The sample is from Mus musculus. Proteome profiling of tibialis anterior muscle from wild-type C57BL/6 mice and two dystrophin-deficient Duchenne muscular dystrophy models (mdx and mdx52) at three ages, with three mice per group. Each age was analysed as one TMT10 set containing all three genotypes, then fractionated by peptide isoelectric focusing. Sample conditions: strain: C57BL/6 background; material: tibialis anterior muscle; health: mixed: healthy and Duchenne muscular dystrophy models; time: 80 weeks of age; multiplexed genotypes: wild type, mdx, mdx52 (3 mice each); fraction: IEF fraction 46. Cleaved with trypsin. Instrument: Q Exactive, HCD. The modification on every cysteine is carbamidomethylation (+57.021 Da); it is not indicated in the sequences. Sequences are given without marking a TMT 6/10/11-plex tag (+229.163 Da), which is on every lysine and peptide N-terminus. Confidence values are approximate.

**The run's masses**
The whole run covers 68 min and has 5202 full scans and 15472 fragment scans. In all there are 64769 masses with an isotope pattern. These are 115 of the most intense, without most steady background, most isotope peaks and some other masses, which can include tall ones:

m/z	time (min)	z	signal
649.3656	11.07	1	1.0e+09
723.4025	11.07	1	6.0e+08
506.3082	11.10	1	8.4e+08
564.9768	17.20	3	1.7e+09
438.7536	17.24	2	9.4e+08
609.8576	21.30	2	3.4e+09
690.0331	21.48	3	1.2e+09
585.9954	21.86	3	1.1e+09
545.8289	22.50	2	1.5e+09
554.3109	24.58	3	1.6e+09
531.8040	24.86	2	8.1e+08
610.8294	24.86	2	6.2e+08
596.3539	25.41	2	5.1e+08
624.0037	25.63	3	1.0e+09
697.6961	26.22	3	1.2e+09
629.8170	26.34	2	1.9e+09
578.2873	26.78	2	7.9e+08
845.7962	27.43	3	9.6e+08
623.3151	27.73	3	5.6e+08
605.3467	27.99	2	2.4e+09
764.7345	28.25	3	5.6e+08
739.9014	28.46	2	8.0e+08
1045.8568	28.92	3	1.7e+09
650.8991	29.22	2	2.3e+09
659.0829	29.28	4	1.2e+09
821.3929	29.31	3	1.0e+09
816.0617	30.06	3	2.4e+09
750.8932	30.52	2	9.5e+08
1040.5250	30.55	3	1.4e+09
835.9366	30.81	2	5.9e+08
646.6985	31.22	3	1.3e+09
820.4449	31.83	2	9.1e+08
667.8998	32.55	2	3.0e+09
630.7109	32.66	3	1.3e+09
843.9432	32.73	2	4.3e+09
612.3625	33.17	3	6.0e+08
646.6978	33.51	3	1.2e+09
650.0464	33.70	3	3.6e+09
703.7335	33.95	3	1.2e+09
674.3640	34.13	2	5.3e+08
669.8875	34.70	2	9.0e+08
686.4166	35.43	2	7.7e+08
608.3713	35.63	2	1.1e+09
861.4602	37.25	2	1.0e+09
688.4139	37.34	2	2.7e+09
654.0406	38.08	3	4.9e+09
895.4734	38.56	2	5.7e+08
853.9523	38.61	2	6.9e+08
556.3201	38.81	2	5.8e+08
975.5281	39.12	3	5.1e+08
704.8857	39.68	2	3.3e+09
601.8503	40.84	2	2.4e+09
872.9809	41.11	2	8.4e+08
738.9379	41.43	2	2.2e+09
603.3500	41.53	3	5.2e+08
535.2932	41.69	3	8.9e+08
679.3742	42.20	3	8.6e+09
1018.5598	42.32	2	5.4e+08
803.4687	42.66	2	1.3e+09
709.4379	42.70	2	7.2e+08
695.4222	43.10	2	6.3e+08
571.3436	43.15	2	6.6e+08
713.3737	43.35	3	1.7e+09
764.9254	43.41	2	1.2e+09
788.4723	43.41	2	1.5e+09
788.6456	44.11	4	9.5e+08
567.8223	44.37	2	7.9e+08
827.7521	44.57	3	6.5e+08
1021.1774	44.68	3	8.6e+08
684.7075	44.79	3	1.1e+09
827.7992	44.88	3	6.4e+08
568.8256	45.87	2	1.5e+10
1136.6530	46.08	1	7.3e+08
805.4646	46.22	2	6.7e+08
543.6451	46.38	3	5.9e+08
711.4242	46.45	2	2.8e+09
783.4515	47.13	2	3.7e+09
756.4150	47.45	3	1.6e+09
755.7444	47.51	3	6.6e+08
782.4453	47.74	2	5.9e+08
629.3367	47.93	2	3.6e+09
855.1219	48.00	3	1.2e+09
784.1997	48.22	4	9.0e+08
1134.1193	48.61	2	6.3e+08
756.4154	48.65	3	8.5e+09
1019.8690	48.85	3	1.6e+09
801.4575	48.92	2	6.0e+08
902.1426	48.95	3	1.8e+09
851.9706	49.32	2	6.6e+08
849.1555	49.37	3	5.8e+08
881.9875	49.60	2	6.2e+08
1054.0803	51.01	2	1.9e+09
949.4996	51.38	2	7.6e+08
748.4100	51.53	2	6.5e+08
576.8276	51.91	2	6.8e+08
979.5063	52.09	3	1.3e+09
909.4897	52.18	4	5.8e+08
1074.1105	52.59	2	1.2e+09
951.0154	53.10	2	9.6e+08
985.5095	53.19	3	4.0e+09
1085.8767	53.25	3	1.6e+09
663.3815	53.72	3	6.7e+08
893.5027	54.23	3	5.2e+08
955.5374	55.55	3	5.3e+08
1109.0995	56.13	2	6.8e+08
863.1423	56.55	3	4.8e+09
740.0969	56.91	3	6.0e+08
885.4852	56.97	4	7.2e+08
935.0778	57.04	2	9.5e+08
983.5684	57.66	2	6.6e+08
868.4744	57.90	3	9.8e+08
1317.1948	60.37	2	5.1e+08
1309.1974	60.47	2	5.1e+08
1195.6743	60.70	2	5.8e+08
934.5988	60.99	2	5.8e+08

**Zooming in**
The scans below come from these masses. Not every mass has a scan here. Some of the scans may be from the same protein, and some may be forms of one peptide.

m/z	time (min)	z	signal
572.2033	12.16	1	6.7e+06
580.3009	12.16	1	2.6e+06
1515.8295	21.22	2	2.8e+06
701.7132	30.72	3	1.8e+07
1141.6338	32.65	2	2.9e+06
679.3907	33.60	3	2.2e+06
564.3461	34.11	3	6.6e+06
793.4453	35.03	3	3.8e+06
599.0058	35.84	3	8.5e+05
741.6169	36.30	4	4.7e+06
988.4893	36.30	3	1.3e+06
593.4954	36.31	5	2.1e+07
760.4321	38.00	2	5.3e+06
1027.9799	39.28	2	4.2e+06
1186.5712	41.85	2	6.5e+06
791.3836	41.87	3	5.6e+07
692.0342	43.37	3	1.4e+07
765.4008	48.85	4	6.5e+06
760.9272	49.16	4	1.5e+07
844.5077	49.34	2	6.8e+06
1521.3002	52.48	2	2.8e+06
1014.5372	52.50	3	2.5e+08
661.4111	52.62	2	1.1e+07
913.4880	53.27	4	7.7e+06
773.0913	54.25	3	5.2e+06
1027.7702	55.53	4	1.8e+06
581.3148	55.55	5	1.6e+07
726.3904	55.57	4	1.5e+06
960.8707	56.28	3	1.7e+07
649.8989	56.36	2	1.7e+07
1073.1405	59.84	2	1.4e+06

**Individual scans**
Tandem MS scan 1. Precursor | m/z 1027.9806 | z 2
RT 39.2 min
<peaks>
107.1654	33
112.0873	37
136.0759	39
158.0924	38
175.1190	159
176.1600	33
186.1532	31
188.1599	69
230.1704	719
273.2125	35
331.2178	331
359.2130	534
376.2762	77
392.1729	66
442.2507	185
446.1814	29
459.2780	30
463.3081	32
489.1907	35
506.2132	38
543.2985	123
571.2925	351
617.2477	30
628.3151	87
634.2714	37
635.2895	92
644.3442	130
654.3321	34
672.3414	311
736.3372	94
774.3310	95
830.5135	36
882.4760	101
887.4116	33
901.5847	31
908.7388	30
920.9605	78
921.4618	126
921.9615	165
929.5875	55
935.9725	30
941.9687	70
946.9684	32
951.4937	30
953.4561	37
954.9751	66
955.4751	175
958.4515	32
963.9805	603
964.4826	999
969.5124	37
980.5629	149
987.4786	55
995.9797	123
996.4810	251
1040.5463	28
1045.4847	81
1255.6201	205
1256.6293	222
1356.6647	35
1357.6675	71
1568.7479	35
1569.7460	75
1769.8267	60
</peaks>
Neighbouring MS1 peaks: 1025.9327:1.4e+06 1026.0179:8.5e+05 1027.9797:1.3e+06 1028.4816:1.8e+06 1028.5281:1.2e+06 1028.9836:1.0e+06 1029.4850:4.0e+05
First choice: EM(ox)ETPLSALGM(ox)QNGCR, probability 90%
Source protein: BAG family molecular chaperone regulator 1 (Bag1, Q60739)
Peak identities: 112.0873 is imm R-NH3; 158.0924 is y1-NH3+; 175.1190 is y1+; 230.1704 is cleaved tag; 331.2178 is a1+; 359.2130 is b1+; 392.1729 is y3+; 442.2507 is b2-CH4SO+; 489.1907 is y4-NH3+; 506.2132 is y4+; 571.2925 is b3-CH4SO+; 617.2477 is y5-NH3+; 634.2714 is y5+; 635.2895 is b3+; 672.3414 is b4-CH4SO+; 736.3372 is b4+; 774.3310 is y7-CH4SO+; 882.4760 is b6-CH4SO+; 887.4116 is y8-CH4SO+; 958.4515 is y9-CH4SO+; 969.5124 is b7-CH4SO+; 995.9797 is precursor-CH4SO++; 996.4810 is precursor-CH4SO++ M+1; 1040.5463 is b8-CH4SO+; 1045.4847 is y10-CH4SO+; 1255.6201 is y12-CH4SO+; 1256.6293 is b10-H2O+; 1356.6647 is y13-CH4SO+

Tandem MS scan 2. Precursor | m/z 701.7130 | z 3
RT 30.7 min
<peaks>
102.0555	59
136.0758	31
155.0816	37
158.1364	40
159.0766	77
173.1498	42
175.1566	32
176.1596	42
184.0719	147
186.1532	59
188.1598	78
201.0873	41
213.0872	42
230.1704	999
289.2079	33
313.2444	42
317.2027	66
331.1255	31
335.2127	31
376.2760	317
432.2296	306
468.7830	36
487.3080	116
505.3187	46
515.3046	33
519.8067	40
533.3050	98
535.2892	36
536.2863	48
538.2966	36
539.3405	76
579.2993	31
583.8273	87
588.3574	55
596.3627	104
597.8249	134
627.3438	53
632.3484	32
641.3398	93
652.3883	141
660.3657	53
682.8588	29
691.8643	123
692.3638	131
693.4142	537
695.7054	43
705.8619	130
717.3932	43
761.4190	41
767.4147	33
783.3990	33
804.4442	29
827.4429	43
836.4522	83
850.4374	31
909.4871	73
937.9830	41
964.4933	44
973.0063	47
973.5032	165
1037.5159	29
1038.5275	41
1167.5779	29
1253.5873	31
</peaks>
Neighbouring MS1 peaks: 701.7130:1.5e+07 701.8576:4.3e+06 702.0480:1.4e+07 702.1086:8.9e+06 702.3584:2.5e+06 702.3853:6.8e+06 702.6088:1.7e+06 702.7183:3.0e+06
First choice: SDFKEESEPGYK, probability 99%
Source protein: Glutamine--tRNA ligase (Qars1, Q8BML9)
Peak identities: 102.0555 is imm E; 136.0758 is imm Y; 155.0816 is int. PG; 230.1704 is cleaved tag; 289.2079 is a1+; 317.2027 is b1+; 376.2760 is y1+; 432.2296 is b2+; 468.7830 is b4++; 487.3080 is int. KE; 533.3050 is b5++; 539.3405 is y2+; 579.2993 is b3+; 596.3627 is y3+; 597.8249 is b6++; 641.3398 is b7++; 693.4142 is y4+; 695.7054 is precursor-H2O+++; 705.8619 is b8++; 804.4442 is y5-H2O+; 827.4429 is y10-H2O++; 836.4522 is y10++; 909.4871 is y6+; 1038.5275 is y7+; 1167.5779 is y8+

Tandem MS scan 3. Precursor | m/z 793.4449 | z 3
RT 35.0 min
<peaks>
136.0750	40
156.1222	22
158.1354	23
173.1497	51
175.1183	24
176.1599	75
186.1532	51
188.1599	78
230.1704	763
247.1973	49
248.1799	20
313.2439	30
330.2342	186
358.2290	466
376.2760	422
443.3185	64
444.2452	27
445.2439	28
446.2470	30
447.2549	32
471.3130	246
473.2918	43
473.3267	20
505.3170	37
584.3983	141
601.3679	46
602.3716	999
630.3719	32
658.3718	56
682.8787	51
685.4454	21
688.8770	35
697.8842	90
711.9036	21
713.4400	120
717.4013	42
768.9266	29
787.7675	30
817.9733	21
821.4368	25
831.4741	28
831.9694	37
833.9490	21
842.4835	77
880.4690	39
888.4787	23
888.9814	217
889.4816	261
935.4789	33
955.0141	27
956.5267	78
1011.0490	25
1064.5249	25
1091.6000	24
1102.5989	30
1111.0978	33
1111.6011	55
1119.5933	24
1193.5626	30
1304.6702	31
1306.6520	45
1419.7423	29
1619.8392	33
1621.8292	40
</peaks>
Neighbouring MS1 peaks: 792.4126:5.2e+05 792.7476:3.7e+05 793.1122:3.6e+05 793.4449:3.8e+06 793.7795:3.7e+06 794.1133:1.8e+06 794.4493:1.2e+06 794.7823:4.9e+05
First choice: QILEENYGQKDPEK, probability 99%
Source protein: Farnesyl pyrophosphate synthase (Fdps, Q920E5)
Peak identities: 136.0750 is imm Y; 230.1704 is cleaved tag; 330.2342 is a1+; 358.2290 is b1+; 376.2760 is y1+; 443.3185 is a2+; 471.3130 is b2+; 473.2918 is int. KD; 505.3170 is y2+; 584.3983 is b3+; 602.3716 is y3+; 630.3719 is y7++; 658.3718 is int. GQKD; 685.4454 is a4+; 711.9036 is y8++; 713.4400 is b4+; 717.4013 is y4+; 768.9266 is y9++; 787.7675 is precursor-NH3+++; 831.4741 is b10++; 831.9694 is b10++ M+1; 842.4835 is b5+; 880.4690 is b11-NH3++; 888.9814 is b11++; 889.4816 is b11++ M+1; 956.5267 is b6+; 1011.0490 is y13++; 1091.6000 is a7+; 1119.5933 is b7+; 1304.6702 is b9+

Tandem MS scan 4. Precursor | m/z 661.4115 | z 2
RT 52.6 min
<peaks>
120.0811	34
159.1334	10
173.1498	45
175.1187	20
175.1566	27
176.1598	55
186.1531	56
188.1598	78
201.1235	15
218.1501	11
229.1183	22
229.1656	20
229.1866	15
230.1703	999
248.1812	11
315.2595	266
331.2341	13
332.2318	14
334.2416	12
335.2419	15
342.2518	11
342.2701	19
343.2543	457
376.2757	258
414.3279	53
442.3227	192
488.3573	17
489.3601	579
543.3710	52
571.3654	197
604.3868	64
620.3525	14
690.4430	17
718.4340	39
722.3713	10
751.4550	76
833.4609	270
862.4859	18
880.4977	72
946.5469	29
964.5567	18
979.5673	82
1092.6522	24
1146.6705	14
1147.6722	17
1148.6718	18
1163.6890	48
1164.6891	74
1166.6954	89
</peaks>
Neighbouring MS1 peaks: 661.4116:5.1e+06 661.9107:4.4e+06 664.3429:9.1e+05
First choice: LVEFDLK, probability 99%
Source protein: Phenylalanine--tRNA ligase, mitochondrial (Fars2, Q99M01)
Peak identities: 120.0811 is imm F; 201.1235 is int. VE-CO; 229.1183 is int. VE; 230.1703 is cleaved tag; 315.2595 is a1+; 343.2543 is b1+; 376.2757 is y1+; 414.3279 is a2+; 442.3227 is b2+; 489.3601 is y2+; 543.3710 is a3+; 571.3654 is b3+; 604.3868 is y3+; 690.4430 is a4+; 718.4340 is b4+; 751.4550 is y4+; 833.4609 is b5+; 862.4859 is y5-H2O+; 880.4977 is y5+; 946.5469 is b6+; 979.5673 is y6+

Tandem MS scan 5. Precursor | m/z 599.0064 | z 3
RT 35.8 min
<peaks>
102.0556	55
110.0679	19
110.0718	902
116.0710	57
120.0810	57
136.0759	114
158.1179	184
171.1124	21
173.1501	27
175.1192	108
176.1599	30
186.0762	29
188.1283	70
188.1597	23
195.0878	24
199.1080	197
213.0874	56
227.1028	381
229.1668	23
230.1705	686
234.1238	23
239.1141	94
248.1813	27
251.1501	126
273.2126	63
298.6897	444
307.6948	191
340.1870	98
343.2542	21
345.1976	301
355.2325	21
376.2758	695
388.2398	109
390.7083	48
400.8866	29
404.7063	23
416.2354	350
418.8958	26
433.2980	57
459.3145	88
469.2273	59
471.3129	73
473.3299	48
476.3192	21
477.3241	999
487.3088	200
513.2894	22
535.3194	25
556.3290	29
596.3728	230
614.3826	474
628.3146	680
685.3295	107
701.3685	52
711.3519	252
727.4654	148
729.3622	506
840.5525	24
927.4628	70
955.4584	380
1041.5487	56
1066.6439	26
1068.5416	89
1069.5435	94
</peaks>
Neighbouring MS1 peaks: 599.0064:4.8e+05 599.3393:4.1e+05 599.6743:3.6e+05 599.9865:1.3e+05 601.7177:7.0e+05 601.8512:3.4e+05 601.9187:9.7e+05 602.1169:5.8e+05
First choice: DAPDTPELLHTK, probability 99%
Source protein: Tyrosine-protein kinase ABL1 (Abl1, P00520)
Peak identities: 102.0556 is imm E; 110.0718 is imm H; 171.1124 is int. TP-CO; 199.1080 is int. TP; 213.0874 is int. PD; 227.1028 is int. PE; 230.1705 is cleaved tag; 239.1141 is int. HT; 251.1501 is int. LH; 298.6897 is y3-H2O++; 307.6948 is y3++; 340.1870 is int. PEL; 345.1976 is b1+; 355.2325 is y4-H2O++; 376.2758 is y1+; 388.2398 is a2+; 416.2354 is b2+; 459.3145 is y2-H2O+; 477.3241 is y2+; 513.2894 is b3+; 596.3728 is y3-H2O+; 614.3826 is y3+; 628.3146 is b4+; 701.3685 is b11-H2O++; 711.3519 is b5-H2O+; 727.4654 is y4+; 729.3622 is b5+; 840.5525 is y5+; 927.4628 is a7+; 955.4584 is b7+; 1066.6439 is y7+; 1068.5416 is b8+; 1069.5435 is b8+ M+1

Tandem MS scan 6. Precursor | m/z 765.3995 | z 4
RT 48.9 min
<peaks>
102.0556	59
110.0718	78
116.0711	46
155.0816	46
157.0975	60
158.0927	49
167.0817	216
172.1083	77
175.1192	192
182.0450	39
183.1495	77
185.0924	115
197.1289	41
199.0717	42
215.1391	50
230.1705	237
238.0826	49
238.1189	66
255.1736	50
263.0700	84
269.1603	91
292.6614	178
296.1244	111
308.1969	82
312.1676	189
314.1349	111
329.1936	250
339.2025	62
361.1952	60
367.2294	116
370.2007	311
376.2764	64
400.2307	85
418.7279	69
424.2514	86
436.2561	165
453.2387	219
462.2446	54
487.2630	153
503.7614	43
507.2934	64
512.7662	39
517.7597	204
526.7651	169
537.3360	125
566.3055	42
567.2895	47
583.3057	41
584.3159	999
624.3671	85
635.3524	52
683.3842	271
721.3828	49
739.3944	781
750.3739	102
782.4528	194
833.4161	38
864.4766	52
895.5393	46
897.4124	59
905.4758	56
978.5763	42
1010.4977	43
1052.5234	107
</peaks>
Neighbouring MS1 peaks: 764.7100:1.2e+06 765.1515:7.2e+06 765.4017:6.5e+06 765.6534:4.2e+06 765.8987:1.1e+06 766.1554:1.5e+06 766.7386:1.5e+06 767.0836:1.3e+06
First choice: HGLSDPSEITPPIQAQ(deam)DM(ox)IVVPSAPGR, probability 40%; HGLSDPSEITPPIQ(deam)AQDM(ox)IVVPSAPGR, probability 40%; HGLSDPSEITPPIQAQDM(ox)IVVPSAPGR at M+1, probability 5%
Source protein: Myomesin 2 (Myom2, Q14BI5)
Peak identities under the best match: 102.0556 is imm E; 110.0718 is imm H; 155.0816 is int. PG; 157.0975 is int. PS-CO; 158.0927 is y1-NH3+; 167.0817 is int. PS-H2O; 175.1192 is y1+; 185.0924 is int. PS; 197.1289 is int. VP; 215.1391 is int. IT; 230.1705 is cleaved tag; 263.0700 is int. DM(ox); 292.6614 is y6++; 296.1244 is int. PSE-H2O; 308.1969 is int. PPI; 312.1676 is y3-NH3+; 314.1349 is int. PSE; 329.1936 is y3+; 339.2025 is int. PIQ; 361.1952 is b5-H2O++; 367.2294 is b1+; 370.2007 is b5++; 400.2307 is y4+; 418.7279 is b6++; 424.2514 is b2+; 436.2561 is int. PPIQ; 453.2387 is b7-H2O++; 462.2446 is b7++; 487.2630 is y5+; 507.2934 is int. PPIQA; 517.7597 is b8-H2O++; 526.7651 is b8++; 537.3360 is b3+; 566.3055 is y6-H2O+; 567.2895 is y6-NH3+; 583.3057 is b9++; 584.3159 is y6+; 624.3671 is b4+; 683.3842 is y7+; 721.3828 is b5-H2O+; 739.3944 is b5+; 782.4528 is y8+; 895.5393 is y9+; 905.4758 is b7-H2O+; 978.5763 is y10-CH4SO+; 1052.5234 is b8+

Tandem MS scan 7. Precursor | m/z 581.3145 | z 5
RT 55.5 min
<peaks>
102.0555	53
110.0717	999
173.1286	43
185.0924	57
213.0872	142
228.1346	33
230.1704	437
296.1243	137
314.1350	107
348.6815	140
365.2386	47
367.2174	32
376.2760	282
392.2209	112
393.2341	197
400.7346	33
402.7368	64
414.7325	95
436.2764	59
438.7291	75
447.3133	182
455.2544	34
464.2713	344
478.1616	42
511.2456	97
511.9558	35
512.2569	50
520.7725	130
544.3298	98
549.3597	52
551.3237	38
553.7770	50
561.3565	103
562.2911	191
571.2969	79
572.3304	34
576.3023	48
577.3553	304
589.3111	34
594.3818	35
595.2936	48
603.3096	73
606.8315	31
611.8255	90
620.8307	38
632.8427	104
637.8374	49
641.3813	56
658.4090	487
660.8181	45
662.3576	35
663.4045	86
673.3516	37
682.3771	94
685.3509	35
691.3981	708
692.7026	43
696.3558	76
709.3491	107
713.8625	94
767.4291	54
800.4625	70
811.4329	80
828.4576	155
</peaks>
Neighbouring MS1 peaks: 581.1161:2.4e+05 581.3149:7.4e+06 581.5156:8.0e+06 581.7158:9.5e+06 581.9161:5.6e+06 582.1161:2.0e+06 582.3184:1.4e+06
First choice: YALNHPDTVEGLVLINIDPNAK plus a calcium ion in place of two protons (+37.947 Da), site not determined, probability 90%
Source protein: Protein NDRG2 (Ndrg2, Q9QYG0)
Peak identities: 102.0555 is imm E; 110.0717 is imm H; 185.0924 is int. PD-CO; 213.0872 is int. PD; 228.1346 is int. LN; 230.1704 is cleaved tag; 296.1243 is int. PDT-H2O; 314.1350 is int. PDT; 365.2386 is a1+; 376.2760 is y1+; 393.2341 is b1+; 414.7325 is b5++; 436.2764 is a2+; 447.3133 is y2+; 464.2713 is b2+; 478.1616 is int. NID(ca)P; 511.2456 is y7-NH3++; 512.2569 is b7-NH3++; 520.7725 is b7++; 544.3298 is y3-NH3+; 549.3597 is a3+; 561.3565 is y3+; 562.2911 is b8-H2O++; 571.2969 is b8++; 576.3023 is y8++; 577.3553 is b3+; 611.8255 is b9-H2O++; 620.8307 is b9++; 632.8427 is y9++; 641.3813 is y4-NH3+; 658.4090 is y4+; 663.4045 is a4+; 682.3771 is y10++; 685.3509 is b10++; 691.3981 is b4+; 713.8625 is b11++; 767.4291 is y12++; 800.4625 is a5+; 811.4329 is b5-NH3+; 828.4576 is b5+

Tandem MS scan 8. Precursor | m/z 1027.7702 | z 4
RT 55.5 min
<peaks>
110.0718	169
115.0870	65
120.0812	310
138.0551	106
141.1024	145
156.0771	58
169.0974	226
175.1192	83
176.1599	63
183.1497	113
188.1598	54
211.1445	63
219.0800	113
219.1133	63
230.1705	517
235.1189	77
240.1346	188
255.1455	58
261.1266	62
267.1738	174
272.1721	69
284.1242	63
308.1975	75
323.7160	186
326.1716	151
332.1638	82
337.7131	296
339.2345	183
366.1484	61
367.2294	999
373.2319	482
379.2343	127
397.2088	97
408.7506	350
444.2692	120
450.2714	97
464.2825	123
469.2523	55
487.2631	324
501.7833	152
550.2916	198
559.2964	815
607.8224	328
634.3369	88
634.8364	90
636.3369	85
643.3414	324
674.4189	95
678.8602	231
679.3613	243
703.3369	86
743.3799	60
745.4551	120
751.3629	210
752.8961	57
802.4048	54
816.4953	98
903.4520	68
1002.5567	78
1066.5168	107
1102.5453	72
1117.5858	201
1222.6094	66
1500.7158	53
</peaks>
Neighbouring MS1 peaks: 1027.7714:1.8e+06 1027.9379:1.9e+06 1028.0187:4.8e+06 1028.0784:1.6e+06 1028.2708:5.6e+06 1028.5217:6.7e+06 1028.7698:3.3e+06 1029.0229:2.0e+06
First choice: HPPLAAADDPAAFAM(ox)LAPLDALGHNYGVYTVTDQSPR, probability 99%
Source protein: Cartilage intermediate layer protein 2 (Cilp2, D3Z7H8)
Peak identities: 110.0718 is imm H; 120.0812 is imm F; 141.1024 is int. PA-CO; 169.0974 is int. PA; 175.1192 is y1+; 183.1497 is int. PL-CO; 211.1445 is int. PL; 219.0800 is int. AM(ox); 219.1133 is int. AF; 230.1705 is cleaved tag; 240.1346 is int. PAA; 255.1455 is y2-NH3+; 261.1266 is int. M(ox)L; 272.1721 is y2+; 284.1242 is int. DPA; 308.1975 is int. PPL; 326.1716 is int. PLD; 332.1638 is int. AM(ox)L; 337.7131 is b4++; 339.2345 is a1+; 366.1484 is int. FAM(ox); 367.2294 is b1+; 373.2319 is b5++; 379.2343 is int. PPLA; 397.2088 is int. APLD; 408.7506 is b6++; 444.2692 is b7++; 450.2714 is int. PPLAA; 464.2825 is b2+; 469.2523 is y4-H2O+; 487.2631 is y4+; 501.7833 is b8++; 550.2916 is b9-H2O++; 559.2964 is b9++; 607.8224 is b10++; 634.3369 is b11-H2O++; 634.8364 is b11-H2O++ M+1; 643.3414 is b11++; 674.4189 is b4+; 678.8602 is b12++; 679.3613 is b12++ M+1; 703.3369 is y6+; 745.4551 is b5+; 802.4048 is y7+; 816.4953 is b6+; 903.4520 is y8+; 1002.5567 is b8+; 1066.5168 is y9+; 1117.5858 is b9+; 1222.6094 is y11+

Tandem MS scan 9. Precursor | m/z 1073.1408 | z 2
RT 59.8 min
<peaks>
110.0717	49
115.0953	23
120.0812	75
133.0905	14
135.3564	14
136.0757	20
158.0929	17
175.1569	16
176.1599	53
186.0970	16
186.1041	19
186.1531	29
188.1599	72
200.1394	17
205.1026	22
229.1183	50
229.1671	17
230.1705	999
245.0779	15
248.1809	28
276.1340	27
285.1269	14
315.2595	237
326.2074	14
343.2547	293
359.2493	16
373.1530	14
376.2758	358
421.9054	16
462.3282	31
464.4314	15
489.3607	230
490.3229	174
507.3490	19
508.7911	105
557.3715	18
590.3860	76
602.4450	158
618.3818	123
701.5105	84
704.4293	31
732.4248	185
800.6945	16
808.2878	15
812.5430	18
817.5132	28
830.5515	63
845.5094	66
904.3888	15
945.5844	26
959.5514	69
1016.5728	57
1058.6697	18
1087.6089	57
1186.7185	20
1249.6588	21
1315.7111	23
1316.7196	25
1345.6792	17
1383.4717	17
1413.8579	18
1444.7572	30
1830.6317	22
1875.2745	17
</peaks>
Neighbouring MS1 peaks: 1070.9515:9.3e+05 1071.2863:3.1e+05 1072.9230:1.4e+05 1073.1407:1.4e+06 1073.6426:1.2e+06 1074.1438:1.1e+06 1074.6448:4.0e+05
First choice: IFQNLNGALDEVILK, probability 99%
Source protein: Multifunctional procollagen lysine hydroxylase and glycosyltransferase LH3 (Plod3, Q9R0E1)
Peak identities: 120.0812 is imm F; 229.1183 is int. LD; 230.1705 is cleaved tag; 245.0779 is int. DE; 276.1340 is int. FQ; 315.2595 is a1+; 343.2547 is b1+; 359.2493 is y1-NH3+; 376.2758 is y1+; 462.3282 is a2+; 489.3607 is y2+; 490.3229 is b2+; 590.3860 is a3+; 602.4450 is y3+; 618.3818 is b3+; 701.5105 is y4+; 704.4293 is a4+; 732.4248 is b4+; 812.5430 is y5-H2O+; 817.5132 is a5+; 830.5515 is y5+; 845.5094 is b5+; 945.5844 is y6+; 959.5514 is b6+; 1016.5728 is b7+; 1058.6697 is y7+; 1087.6089 is b8+; 1186.7185 is y9+; 1315.7111 is b10+; 1316.7196 is b10+ M+1; 1413.8579 is y11+; 1444.7572 is b11+

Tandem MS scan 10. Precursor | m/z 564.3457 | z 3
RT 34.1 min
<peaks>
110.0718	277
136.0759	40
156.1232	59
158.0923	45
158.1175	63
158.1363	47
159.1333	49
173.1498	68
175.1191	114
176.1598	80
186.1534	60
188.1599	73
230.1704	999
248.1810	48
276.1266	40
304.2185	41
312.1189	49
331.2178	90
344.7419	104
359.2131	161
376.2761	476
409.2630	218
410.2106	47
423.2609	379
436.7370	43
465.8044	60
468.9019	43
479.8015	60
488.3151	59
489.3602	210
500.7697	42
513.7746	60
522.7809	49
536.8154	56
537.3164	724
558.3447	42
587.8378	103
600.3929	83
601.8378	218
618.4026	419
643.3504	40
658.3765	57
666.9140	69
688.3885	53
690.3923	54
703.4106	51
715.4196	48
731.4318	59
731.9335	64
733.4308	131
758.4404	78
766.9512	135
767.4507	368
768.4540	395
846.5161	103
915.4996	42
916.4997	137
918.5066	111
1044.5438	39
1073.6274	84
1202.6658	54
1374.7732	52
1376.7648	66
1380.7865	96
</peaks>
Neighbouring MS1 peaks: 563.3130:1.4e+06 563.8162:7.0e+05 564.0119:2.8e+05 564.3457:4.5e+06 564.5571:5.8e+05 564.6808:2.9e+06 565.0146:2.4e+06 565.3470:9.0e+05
First choice: EKELDELK, probability 99%
Source protein: Sodium/potassium-transporting ATPase subunit alpha-2 (Atp1a2, Q6PIE5)
Peak identities: 230.1704 is cleaved tag; 331.2178 is a1+; 359.2131 is b1+; 376.2761 is y1+; 423.2609 is b3++; 479.8015 is b4++; 489.3602 is y2+; 537.3164 is b5++; 558.3447 is precursor-H2O+++; 600.3929 is y3-H2O+; 601.8378 is b6++; 618.4026 is y3+; 658.3765 is b7++; 666.9140 is y7++; 715.4196 is y4-H2O+; 733.4308 is y4+; 846.5161 is y5+; 1073.6274 is b5+; 1202.6658 is b6+

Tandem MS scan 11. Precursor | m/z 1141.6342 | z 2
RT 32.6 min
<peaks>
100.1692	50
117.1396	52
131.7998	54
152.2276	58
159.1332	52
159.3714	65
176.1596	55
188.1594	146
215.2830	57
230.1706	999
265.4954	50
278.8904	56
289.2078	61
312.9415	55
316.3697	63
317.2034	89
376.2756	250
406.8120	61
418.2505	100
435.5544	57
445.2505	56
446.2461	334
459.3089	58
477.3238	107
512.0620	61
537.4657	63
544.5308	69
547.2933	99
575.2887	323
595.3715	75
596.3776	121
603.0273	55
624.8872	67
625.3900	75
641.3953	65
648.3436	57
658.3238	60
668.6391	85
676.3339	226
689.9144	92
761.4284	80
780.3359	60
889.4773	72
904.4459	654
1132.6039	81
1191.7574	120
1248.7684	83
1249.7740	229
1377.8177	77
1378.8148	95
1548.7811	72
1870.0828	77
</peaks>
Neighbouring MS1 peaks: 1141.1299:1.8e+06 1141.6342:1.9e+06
First choice: SEETLDEGPPKYTK at M+1, probability 99%
Source protein: Peptidyl-prolyl cis-trans isomerase FKBP3 (Fkbp3, Q62446)
Peak identities: 230.1706 is cleaved tag; 289.2078 is a1+; 317.2034 is b1+; 376.2756 is y1+; 418.2505 is a2+; 446.2461 is b2+; 459.3089 is y2-H2O+; 477.3238 is y2+; 547.2933 is a3+; 575.2887 is b3+; 624.8872 is y7++; 625.3900 is y7++ M+1; 648.3436 is a4+; 658.3238 is b4-H2O+; 676.3339 is b4+; 904.4459 is b6+; 1132.6039 is precursor-NH3++; 1191.7574 is y6+; 1248.7684 is y7+; 1249.7740 is y7+ M+1; 1377.8177 is y8+; 1378.8148 is y8+ M+1

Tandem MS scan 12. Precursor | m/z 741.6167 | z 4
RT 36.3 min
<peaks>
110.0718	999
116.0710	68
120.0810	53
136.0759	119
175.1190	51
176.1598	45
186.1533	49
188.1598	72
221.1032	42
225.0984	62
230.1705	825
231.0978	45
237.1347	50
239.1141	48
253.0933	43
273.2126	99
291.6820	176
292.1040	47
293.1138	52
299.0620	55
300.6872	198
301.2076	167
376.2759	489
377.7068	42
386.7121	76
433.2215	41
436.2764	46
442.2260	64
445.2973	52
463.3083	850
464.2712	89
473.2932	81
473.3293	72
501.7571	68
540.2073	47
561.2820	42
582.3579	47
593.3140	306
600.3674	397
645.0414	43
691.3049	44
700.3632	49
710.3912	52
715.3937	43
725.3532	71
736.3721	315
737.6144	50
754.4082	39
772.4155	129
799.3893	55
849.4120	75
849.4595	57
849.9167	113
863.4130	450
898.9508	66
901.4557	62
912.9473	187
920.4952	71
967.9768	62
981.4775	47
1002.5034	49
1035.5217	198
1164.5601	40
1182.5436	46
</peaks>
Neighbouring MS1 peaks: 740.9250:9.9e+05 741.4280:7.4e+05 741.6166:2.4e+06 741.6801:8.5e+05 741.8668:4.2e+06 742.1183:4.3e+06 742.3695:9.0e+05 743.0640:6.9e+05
First choice: AYEE(me)IADEERFEVHTEGDHSK, probability 90%
Source protein: Myomesin 2 (Myom2, Q14BI5)
Peak identities: 110.0718 is imm H; 120.0810 is imm F; 136.0759 is imm Y; 221.1032 is int. HT-H2O; 225.0984 is int. HS; 230.1705 is cleaved tag; 231.0978 is int. TE; 237.1347 is int. VH; 239.1141 is int. HT; 253.0933 is int. DH; 273.2126 is a1+; 291.6820 is y3-H2O++; 293.1138 is int. YE; 300.6872 is y3++; 301.2076 is b1+; 376.2759 is y1+; 377.7068 is y5-H2O++; 386.7121 is y5++; 433.2215 is int. ERF; 436.2764 is a2+; 442.2260 is y6-H2O++; 445.2973 is y2-H2O+; 463.3083 is y2+; 464.2712 is b2+; 501.7571 is y7++; 561.2820 is y8-H2O++; 582.3579 is y3-H2O+; 593.3140 is b3+; 600.3674 is y3+; 715.3937 is y4+; 725.3532 is b10++; 736.3721 is b4+; 754.4082 is y5-H2O+; 772.4155 is y5+; 849.4595 is b5+; 863.4130 is b12++; 901.4557 is y6+; 912.9473 is b13++; 920.4952 is b6+; 981.4775 is b14++; 1002.5034 is y7+; 1035.5217 is b7+; 1164.5601 is b8+; 1182.5436 is b18++

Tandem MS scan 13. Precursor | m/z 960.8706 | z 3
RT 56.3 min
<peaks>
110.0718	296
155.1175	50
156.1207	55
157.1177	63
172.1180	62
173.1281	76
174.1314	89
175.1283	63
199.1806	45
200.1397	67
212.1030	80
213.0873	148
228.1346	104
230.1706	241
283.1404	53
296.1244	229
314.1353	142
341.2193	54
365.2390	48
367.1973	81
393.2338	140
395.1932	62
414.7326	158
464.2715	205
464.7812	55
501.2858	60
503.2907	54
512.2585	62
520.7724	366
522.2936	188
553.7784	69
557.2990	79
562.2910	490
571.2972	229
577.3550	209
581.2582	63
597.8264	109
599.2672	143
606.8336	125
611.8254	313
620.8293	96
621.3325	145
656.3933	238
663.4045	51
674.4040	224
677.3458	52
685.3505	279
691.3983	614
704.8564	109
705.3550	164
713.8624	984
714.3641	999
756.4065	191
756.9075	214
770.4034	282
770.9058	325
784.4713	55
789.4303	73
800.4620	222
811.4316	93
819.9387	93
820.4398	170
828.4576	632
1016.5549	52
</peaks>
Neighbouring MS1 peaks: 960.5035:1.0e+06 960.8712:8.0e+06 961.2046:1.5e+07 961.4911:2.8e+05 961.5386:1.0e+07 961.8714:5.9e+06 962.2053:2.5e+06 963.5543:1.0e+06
Compared with scan 7, the neutral mass is about 21.95 Da lighter. Recurring here: scan 7's b4+, b5+, b5++, b7++, b8++, b9++, b10++ and b11++.
First choice: YALNHPDTVEGLVLINIDP(ox)NAK, probability 75%
Source protein: Protein NDRG2 (Ndrg2, Q9QYG0), if the peptide is right
Peak identities: 110.0718 is imm H; 200.1397 is int. LN-CO; 213.0873 is int. PD; 228.1346 is int. LN; 230.1706 is cleaved tag; 296.1244 is int. PDT-H2O; 314.1353 is int. PDT; 341.2193 is int. LIN; 365.2390 is a1+; 393.2338 is b1+; 414.7326 is b5++; 464.2715 is b2+; 512.2585 is b7-NH3++; 520.7724 is b7++; 562.2910 is b8-H2O++; 571.2972 is b8++; 577.3550 is b3+; 599.2672 is int. PDTVEG; 611.8254 is b9-H2O++; 620.8293 is b9++; 621.3325 is b9++ M+1; 656.3933 is y4-H2O+; 663.4045 is a4+; 674.4040 is y4+; 685.3505 is b10++; 691.3983 is b4+; 704.8564 is b11-H2O++; 705.3550 is b11-NH3++; 713.8624 is b11++; 714.3641 is b11++ M+1; 770.4034 is b12++; 770.9058 is b12++ M+1; 789.4303 is y5+; 800.4620 is a5+; 811.4316 is b5-NH3+; 819.9387 is b13++; 820.4398 is b13++ M+1; 828.4576 is b5+; 1016.5549 is y7+

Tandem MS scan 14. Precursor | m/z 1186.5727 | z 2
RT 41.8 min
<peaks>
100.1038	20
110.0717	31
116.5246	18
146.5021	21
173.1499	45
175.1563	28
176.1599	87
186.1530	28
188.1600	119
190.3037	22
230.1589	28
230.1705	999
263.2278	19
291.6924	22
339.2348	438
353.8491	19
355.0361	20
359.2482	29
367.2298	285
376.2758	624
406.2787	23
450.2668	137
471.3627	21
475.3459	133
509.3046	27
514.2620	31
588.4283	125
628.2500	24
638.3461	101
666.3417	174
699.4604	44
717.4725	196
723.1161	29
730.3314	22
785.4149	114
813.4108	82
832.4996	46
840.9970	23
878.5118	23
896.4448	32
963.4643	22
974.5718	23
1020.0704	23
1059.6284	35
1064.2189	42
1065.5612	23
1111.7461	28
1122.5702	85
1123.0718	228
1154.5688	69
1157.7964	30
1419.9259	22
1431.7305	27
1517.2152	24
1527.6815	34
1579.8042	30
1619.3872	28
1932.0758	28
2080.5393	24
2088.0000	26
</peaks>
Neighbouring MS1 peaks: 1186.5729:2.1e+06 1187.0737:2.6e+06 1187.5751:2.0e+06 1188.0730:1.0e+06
First choice: HM(ox)SEFM(ox)ECNLDELVK, probability 99%
Source protein: Proteasome subunit alpha type-1 (Psma1, Q9R1P4)
Peak identities: 110.0717 is imm H; 230.1705 is cleaved tag; 339.2348 is a1+; 359.2482 is y1-NH3+; 367.2298 is b1+; 376.2758 is y1+; 450.2668 is b2-CH4SO+; 475.3459 is y2+; 514.2620 is b2+; 588.4283 is y3+; 666.3417 is y9-NH3++; 699.4604 is y4-H2O+; 717.4725 is y4+; 813.4108 is b5-CH4SO+; 832.4996 is y5+; 1059.6284 is y7+; 1154.5688 is precursor-CH4SO++; 1431.7305 is y10-CH4SO+

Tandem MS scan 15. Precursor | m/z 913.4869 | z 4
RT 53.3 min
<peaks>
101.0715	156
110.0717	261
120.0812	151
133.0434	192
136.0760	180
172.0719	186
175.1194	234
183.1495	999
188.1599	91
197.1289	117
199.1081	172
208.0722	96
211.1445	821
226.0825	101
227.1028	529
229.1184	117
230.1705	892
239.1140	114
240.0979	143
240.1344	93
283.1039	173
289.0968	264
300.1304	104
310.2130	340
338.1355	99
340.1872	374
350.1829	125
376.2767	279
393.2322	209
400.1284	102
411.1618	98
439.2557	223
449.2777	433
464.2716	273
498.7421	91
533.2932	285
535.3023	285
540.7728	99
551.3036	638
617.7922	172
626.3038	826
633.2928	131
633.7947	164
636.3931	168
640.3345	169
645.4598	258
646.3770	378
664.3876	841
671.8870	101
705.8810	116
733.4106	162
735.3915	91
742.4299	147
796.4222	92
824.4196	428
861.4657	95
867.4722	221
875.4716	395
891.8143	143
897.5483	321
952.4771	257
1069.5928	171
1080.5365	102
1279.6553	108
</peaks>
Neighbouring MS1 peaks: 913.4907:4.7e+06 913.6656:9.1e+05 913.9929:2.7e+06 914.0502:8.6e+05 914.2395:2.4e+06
First choice: YASICQQNGIVPIVEPEILP(ox)DGDHDLKR, probability 35%
Source protein: Fructose-bisphosphate aldolase A (Aldoa, P05064) (or a close relative), if the peptide is right
Peak identities: 101.0715 is imm Q; 110.0717 is imm H; 133.0434 is imm C(cam); 136.0760 is imm Y; 175.1194 is y1+; 230.1705 is cleaved tag; 300.1304 is int. QNG; 310.2130 is int. IVP; 340.1872 is int. PEI; 393.2322 is b1+; 439.2557 is int. PIVE; 449.2777 is y5++; 464.2716 is b2+; 533.2932 is b3-H2O+; 535.3023 is y7++; 551.3036 is b3+; 636.3931 is a4+; 640.3345 is y9-H2O++; 645.4598 is y3+; 646.3770 is b4-H2O+; 664.3876 is b4+; 705.8810 is y10++; 796.4222 is a5+; 824.4196 is b5+; 875.4716 is y13++; 897.5483 is y5+; 952.4771 is b6+; 1069.5928 is y7+; 1080.5365 is b7+; 1279.6553 is y9-H2O+

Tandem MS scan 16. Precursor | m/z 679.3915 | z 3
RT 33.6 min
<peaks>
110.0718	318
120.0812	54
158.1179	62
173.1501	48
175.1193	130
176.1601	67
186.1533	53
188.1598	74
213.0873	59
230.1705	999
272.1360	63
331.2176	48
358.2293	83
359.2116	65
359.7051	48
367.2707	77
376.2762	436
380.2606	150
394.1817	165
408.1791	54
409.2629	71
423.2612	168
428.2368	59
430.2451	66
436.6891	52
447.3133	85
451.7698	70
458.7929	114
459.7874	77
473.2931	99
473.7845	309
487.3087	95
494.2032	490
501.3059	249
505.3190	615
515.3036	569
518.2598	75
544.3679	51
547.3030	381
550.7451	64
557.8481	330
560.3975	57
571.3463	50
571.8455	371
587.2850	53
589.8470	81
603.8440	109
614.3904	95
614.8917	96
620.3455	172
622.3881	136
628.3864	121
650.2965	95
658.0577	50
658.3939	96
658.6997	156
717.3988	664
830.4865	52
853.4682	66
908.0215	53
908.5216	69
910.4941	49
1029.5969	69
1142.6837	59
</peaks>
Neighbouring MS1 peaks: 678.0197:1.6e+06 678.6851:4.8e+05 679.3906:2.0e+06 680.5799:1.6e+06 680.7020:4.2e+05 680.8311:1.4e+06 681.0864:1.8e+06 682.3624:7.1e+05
First choice: EKETM(ox)IIPDEK, probability 99%
Source protein: Mimecan (Ogn, Q62000)
Peak identities: 230.1705 is cleaved tag; 331.2176 is a1+; 359.2116 is b1+; 376.2762 is y1+; 423.2612 is b3++; 473.7845 is b4++; 487.3087 is y2-H2O+; 505.3190 is y2+; 547.3030 is b5++; 603.8440 is b6++; 620.3455 is y3+; 658.0577 is precursor-CH4SO+++; 658.3939 is precursor-CH4SO+++ M+1; 717.3988 is y4+; 830.4865 is y5+; 1029.5969 is b5-CH4SO+; 1142.6837 is b6-CH4SO+

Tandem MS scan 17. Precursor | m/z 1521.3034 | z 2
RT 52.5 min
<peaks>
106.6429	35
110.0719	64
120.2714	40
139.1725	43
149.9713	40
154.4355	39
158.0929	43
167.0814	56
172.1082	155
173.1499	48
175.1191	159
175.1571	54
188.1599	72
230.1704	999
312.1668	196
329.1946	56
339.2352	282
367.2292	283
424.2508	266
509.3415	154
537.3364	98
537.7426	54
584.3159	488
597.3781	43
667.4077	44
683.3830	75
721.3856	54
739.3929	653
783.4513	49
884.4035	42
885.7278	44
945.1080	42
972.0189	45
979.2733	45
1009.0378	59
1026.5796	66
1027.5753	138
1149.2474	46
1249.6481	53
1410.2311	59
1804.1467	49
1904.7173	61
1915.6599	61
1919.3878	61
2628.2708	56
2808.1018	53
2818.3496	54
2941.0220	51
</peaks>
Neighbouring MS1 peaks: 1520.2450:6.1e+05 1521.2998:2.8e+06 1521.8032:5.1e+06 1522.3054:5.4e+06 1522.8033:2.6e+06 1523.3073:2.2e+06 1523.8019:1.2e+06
First choice: HGLSDPSEITPPIQAQDMIVVPSAPGR, probability 90%
Source protein: Myomesin 2 (Myom2, Q14BI5)
Peak identities: 110.0719 is imm H; 158.0929 is y1-NH3+; 175.1191 is y1+; 230.1704 is cleaved tag; 312.1668 is y3-NH3+; 329.1946 is y3+; 339.2352 is a1+; 367.2292 is b1+; 424.2508 is b2+; 509.3415 is a3+; 537.3364 is b3+; 584.3159 is y6+; 683.3830 is y7+; 721.3856 is b5-H2O+; 739.3929 is b5+; 1026.5796 is y10+

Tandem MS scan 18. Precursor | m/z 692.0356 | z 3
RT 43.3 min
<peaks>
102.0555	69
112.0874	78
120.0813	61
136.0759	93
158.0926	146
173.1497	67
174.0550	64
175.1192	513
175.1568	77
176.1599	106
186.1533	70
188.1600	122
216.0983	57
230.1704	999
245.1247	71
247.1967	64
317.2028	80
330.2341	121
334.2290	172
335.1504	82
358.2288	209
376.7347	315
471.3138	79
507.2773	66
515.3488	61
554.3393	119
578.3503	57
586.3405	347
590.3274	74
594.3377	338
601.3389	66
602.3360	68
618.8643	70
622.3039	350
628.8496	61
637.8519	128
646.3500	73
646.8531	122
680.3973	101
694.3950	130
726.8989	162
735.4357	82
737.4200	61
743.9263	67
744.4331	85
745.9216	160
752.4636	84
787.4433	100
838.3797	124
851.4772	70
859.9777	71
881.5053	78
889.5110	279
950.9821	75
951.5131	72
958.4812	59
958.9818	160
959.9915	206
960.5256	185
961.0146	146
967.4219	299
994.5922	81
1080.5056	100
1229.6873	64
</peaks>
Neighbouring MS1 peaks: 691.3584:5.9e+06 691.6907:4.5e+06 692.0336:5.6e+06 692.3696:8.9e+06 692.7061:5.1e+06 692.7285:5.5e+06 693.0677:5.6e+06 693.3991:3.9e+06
First choice: SW(kyn)DSEEILEGYKR, probability 90%
Source protein: Asparagine--tRNA ligase, cytoplasmic (Nars1, Q8BP47)
Peak identities: 102.0555 is imm E; 112.0874 is imm R-NH3; 136.0759 is imm Y; 158.0926 is y1-NH3+; 175.1192 is y1+; 230.1704 is cleaved tag; 317.2028 is b1+; 376.7347 is y4++; 507.2773 is b2+; 515.3488 is y2-NH3+; 554.3393 is y7++; 578.3503 is int. GYK; 618.8643 is y8++; 622.3039 is b3+; 726.8989 is y10++; 735.4357 is y4-NH3+; 752.4636 is y4+; 838.3797 is b5+; 881.5053 is y5+; 967.4219 is b6+; 994.5922 is y6+; 1080.5056 is b7+

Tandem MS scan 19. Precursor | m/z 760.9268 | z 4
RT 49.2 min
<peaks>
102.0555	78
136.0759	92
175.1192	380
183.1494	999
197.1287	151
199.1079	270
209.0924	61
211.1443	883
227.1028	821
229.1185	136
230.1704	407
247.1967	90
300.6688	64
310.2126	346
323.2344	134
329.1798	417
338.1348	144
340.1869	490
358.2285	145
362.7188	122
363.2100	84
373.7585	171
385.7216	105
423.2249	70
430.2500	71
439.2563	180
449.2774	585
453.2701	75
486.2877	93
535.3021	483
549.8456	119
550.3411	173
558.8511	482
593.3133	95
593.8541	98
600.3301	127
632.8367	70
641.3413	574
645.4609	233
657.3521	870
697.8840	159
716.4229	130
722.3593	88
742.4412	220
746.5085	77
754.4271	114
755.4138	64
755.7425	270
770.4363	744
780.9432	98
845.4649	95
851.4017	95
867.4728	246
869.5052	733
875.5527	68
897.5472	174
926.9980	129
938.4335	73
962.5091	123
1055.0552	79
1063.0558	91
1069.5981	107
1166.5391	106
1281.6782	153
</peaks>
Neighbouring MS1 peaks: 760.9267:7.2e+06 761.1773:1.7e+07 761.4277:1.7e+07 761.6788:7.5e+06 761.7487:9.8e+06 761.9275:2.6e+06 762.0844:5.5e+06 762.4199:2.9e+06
First choice: QQNGIVPIVEPEILPDGDHDLKR, probability 99%
Source protein: Fructose-bisphosphate aldolase A (Aldoa, P05064) (or a close relative)
Peak identities: 102.0555 is imm E; 175.1192 is y1+; 183.1494 is int. PI-CO; 197.1287 is int. VP; 199.1079 is int. EP-CO; 209.0924 is int. EP-H2O; 211.1443 is int. PI; 227.1028 is int. EP; 229.1185 is int. VE; 230.1704 is cleaved tag; 310.2126 is int. IVP; 323.2344 is y3++; 340.1869 is int. PEI; 358.2285 is b1+; 439.2563 is int. PIVE; 449.2774 is y5++; 453.2701 is int. PEIL; 486.2877 is b2+; 535.3021 is y7++; 600.3301 is b3+; 641.3413 is y9++; 645.4609 is y3+; 657.3521 is b4+; 697.8840 is y10++; 742.4412 is a5+; 754.4271 is y11++; 770.4363 is b5+; 867.4728 is y13++; 869.5052 is b6+; 897.5472 is y5+; 1069.5981 is y7+; 1281.6782 is y9+

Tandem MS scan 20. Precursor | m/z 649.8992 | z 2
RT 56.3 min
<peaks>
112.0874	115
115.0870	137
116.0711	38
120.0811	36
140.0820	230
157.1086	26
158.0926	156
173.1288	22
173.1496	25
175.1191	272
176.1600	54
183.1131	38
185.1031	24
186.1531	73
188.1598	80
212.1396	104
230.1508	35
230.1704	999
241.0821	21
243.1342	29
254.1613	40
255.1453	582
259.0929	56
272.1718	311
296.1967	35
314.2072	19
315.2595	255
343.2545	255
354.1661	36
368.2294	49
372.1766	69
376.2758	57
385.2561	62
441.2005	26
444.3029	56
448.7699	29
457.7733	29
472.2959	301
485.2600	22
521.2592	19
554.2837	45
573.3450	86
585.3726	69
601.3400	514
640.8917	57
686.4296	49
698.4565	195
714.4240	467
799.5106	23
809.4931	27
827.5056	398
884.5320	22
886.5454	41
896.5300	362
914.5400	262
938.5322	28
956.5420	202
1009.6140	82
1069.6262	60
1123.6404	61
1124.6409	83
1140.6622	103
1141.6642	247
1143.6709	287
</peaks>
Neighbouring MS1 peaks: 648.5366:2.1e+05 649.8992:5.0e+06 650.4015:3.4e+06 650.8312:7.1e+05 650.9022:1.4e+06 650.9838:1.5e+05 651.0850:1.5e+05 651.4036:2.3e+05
First choice: IEELLSLPR, probability 99%
Source protein: Complex I assembly factor TIMMDC1, mitochondrial (Timmdc1, Q8BUY5)
Peak identities: 112.0874 is imm R-NH3; 157.1086 is y1-H2O+; 158.0926 is y1-NH3+; 175.1191 is y1+; 230.1704 is cleaved tag; 241.0821 is int. EE-H2O; 243.1342 is int. EL; 254.1613 is y2-H2O+; 255.1453 is y2-NH3+; 259.0929 is int. EE; 272.1718 is y2+; 296.1967 is int. LLS-H2O; 314.2072 is int. LLS; 315.2595 is a1+; 343.2545 is b1+; 354.1661 is int. EEL-H2O; 368.2294 is y3-NH3+; 372.1766 is int. EEL; 385.2561 is y3+; 444.3029 is a2+; 472.2959 is b2+; 485.2600 is int. EELL; 573.3450 is a3+; 585.3726 is y5+; 601.3400 is b3+; 640.8917 is precursor-H2O++; 686.4296 is a4+; 698.4565 is y6+; 714.4240 is b4+; 799.5106 is a5+; 809.4931 is b5-H2O+; 827.5056 is b5+; 886.5454 is a6+; 896.5300 is b6-H2O+; 914.5400 is b6+; 938.5322 is y8-H2O+; 956.5420 is y8+; 1009.6140 is b7-H2O+

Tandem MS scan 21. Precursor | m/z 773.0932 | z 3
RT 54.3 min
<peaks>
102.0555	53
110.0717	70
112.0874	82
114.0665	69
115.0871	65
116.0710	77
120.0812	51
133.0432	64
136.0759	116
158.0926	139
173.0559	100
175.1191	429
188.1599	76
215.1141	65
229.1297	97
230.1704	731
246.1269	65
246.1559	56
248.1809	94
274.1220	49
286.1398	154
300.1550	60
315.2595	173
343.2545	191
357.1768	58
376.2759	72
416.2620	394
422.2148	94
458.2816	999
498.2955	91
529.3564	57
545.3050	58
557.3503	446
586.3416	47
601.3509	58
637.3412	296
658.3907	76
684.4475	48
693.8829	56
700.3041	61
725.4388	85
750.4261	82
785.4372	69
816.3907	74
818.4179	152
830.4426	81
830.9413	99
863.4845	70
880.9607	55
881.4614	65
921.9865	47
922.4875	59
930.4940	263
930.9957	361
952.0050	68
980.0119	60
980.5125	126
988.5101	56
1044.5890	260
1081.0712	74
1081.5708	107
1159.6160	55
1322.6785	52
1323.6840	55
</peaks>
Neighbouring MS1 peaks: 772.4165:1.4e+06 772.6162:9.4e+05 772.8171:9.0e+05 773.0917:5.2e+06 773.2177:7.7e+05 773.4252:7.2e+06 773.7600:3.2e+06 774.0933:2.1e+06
First choice: IDVPANRYDLLCLEGLAR, probability 99%
Source protein: Phenylalanine--tRNA ligase beta subunit (Farsb, Q9WUA2)
Peak identities: 102.0555 is imm E; 112.0874 is imm R-NH3; 133.0432 is imm C(cam); 136.0759 is imm Y; 158.0926 is y1-NH3+; 175.1191 is y1+; 229.1297 is y2-NH3+; 230.1704 is cleaved tag; 246.1269 is int. LC-CO; 246.1559 is y2+; 274.1220 is int. LC; 300.1550 is int. LEG; 315.2595 is a1+; 343.2545 is b1+; 416.2620 is y4+; 458.2816 is b2+; 498.2955 is b7++; 529.3564 is a3+; 545.3050 is y5+; 557.3503 is b3+; 637.3412 is b9++; 658.3907 is y6+; 693.8829 is b10++; 725.4388 is b5+; 750.4261 is b11++; 818.4179 is y7+; 830.4426 is b12++; 830.9413 is b12++ M+1; 880.9607 is y15++; 881.4614 is y15++ M+1; 921.9865 is y16-NH3++; 922.4875 is y16-NH3++ M+1; 930.4940 is y16++; 930.9957 is y16++ M+1; 980.0119 is b15++; 980.5125 is b15++ M+1; 1044.5890 is y9+; 1159.6160 is y10+; 1322.6785 is y11+; 1323.6840 is y11+ M+1

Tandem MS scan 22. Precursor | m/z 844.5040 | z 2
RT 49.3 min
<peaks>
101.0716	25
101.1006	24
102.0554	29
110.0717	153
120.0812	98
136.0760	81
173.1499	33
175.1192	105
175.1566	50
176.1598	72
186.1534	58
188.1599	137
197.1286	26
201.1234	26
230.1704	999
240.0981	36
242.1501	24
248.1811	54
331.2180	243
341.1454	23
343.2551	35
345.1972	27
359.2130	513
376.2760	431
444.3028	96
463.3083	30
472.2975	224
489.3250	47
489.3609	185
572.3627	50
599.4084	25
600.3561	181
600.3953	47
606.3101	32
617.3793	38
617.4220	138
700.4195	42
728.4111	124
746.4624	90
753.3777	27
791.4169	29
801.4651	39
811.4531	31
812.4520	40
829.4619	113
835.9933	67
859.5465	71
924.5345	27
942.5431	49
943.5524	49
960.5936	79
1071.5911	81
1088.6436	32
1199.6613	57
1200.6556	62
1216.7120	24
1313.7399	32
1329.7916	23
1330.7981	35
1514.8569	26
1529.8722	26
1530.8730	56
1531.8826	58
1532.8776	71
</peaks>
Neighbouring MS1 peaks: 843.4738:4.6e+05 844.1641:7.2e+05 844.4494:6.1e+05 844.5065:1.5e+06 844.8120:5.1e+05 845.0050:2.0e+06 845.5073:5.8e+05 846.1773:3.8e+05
First choice: ELQQTLEQLK, probability 99%
Source protein: Nuclear mitotic apparatus protein 1 (Numa1, E9Q7G0)
Peak identities: 101.0716 is imm Q; 102.0554 is imm E; 230.1704 is cleaved tag; 242.1501 is int. LQ; 331.2180 is a1+; 359.2130 is b1+; 376.2760 is y1+; 444.3028 is a2+; 472.2975 is b2+; 489.3609 is y2+; 572.3627 is a3+; 599.4084 is y3-H2O+; 600.3561 is b3+; 600.3953 is y3-NH3+; 617.4220 is y3+; 700.4195 is a4+; 728.4111 is b4+; 746.4624 is y4+; 801.4651 is a5+; 811.4531 is b5-H2O+; 829.4619 is b5+; 835.9933 is precursor-NH3++; 859.5465 is y5+; 924.5345 is b6-H2O+; 942.5431 is b6+; 943.5524 is b6+ M+1; 960.5936 is y6+; 1071.5911 is b7+; 1088.6436 is y7+; 1216.7120 is y8+; 1329.7916 is y9+; 1330.7981 is y9+ M+1

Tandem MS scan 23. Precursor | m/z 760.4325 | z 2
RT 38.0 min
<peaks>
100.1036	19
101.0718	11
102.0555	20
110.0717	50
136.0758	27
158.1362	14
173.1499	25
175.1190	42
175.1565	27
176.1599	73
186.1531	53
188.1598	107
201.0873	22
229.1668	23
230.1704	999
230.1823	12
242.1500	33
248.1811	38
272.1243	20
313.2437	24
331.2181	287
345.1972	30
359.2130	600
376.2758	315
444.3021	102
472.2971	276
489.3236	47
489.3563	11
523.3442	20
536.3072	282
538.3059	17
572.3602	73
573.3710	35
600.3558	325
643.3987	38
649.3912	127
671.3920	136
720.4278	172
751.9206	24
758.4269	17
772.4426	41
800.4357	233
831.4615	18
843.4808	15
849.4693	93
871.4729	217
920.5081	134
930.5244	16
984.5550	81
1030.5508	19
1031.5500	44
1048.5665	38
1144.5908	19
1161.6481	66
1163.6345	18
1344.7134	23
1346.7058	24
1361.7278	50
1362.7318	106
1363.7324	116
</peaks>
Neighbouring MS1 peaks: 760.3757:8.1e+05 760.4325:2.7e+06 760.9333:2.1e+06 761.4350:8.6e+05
First choice: ELQAEALCK, probability 99%
Source protein: BAG family molecular chaperone regulator 1 (Bag1, Q60739)
Peak identities: 101.0718 is imm Q; 102.0555 is imm E; 201.0873 is int. AE; 230.1704 is cleaved tag; 242.1500 is int. LQ; 272.1243 is int. AEA; 331.2181 is a1+; 359.2130 is b1+; 376.2758 is y1+; 444.3021 is a2+; 472.2971 is b2+; 536.3072 is y2+; 572.3602 is a3+; 600.3558 is b3+; 643.3987 is a4+; 649.3912 is y3+; 671.3920 is b4+; 720.4278 is y4+; 751.9206 is precursor-NH3++; 772.4426 is a5+; 800.4357 is b5+; 831.4615 is y5-H2O+; 843.4808 is a6+; 849.4693 is y5+; 871.4729 is b6+; 920.5081 is y6+; 984.5550 is b7+; 1030.5508 is y7-H2O+; 1048.5665 is y7+; 1144.5908 is b8+; 1161.6481 is y8+

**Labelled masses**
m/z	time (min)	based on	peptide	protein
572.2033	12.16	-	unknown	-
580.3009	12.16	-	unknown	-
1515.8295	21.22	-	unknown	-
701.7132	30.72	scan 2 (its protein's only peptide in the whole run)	SDFKEESEPGYK	Qars1 (rests on one peptide)
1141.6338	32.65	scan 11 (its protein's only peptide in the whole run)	SEETLDEGPPKYTK at M+1	Fkbp3 (rests on one peptide)
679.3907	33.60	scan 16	EKETM(ox)IIPDEK	Ogn
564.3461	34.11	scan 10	EKELDELK	Atp1a2
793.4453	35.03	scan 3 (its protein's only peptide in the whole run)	QILEENYGQKDPEK	Fdps (rests on one peptide)
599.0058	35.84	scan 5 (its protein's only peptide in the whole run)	DAPDTPELLHTK	Abl1 (rests on one peptide)
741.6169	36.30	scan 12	AYEE(me)IADEERFEVHTEGDHSK	Myom2
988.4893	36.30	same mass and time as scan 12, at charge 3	AYEE(me)IADEERFEVHTEGDHSK	Myom2
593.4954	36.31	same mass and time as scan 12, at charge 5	AYEE(me)IADEERFEVHTEGDHSK	Myom2
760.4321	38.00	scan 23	ELQAEALCK	Bag1
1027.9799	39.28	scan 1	EM(ox)ETPLSALGM(ox)QNGCR	Bag1
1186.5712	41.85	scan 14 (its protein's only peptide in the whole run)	HM(ox)SEFM(ox)ECNLDELVK	Psma1 (rests on one peptide)
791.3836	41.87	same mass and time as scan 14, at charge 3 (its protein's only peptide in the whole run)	HM(ox)SEFM(ox)ECNLDELVK	Psma1 (rests on one peptide)
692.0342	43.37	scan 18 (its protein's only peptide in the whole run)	SW(kyn)DSEEILEGYKR	Nars1 (rests on one peptide)
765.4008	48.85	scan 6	HGLSDPSEITPPIQAQ(deam)DM(ox)IVVPSAPGR (uncertain)	Myom2
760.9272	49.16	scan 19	QQNGIVPIVEPEILPDGDHDLKR	Aldoa (or a close relative)
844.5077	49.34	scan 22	ELQQTLEQLK	Numa1
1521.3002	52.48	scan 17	HGLSDPSEITPPIQAQDMIVVPSAPGR	Myom2
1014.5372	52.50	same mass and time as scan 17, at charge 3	HGLSDPSEITPPIQAQDMIVVPSAPGR	Myom2
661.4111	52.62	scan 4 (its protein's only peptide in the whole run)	LVEFDLK	Fars2 (rests on one peptide)
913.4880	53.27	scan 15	YASICQQNGIVPIVEPEILP(ox)DGDHDLKR (only a guess)	Aldoa (or a close relative), if the peptide is right
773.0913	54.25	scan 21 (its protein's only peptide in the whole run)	IDVPANRYDLLCLEGLAR	Farsb (rests on one peptide)
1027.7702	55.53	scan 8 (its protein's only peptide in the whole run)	HPPLAAADDPAAFAM(ox)LAPLDALGHNYGVYTVTDQSPR	Cilp2 (rests on one peptide)
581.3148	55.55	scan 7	YALNHPDTVEGLVLINIDPNAK + a calcium ion in place of two protons (+37.947 Da) (site open)	Ndrg2
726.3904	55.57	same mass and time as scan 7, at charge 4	YALNHPDTVEGLVLINIDPNAK + a calcium ion in place of two protons (+37.947 Da) (site open)	Ndrg2
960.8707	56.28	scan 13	YALNHPDTVEGLVLINIDP(ox)NAK (uncertain)	Ndrg2, if the peptide is right
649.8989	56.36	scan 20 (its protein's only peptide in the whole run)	IEELLSLPR	Timmdc1 (rests on one peptide)
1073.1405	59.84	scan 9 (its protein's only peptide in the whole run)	IFQNLNGALDEVILK	Plod3 (rests on one peptide)

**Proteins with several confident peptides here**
- Scans 1 and 23: 2 peptides of BAG family molecular chaperone regulator 1 (Bag1, Q60739). These scans cover residues 209-224 and 275-283 of its 355 residues.
- Scans 6, 12 and 17: 2 peptides of Myomesin 2 (Myom2, Q14BI5). These scans cover residues 591-617 and 946-966 of its 1463 residues.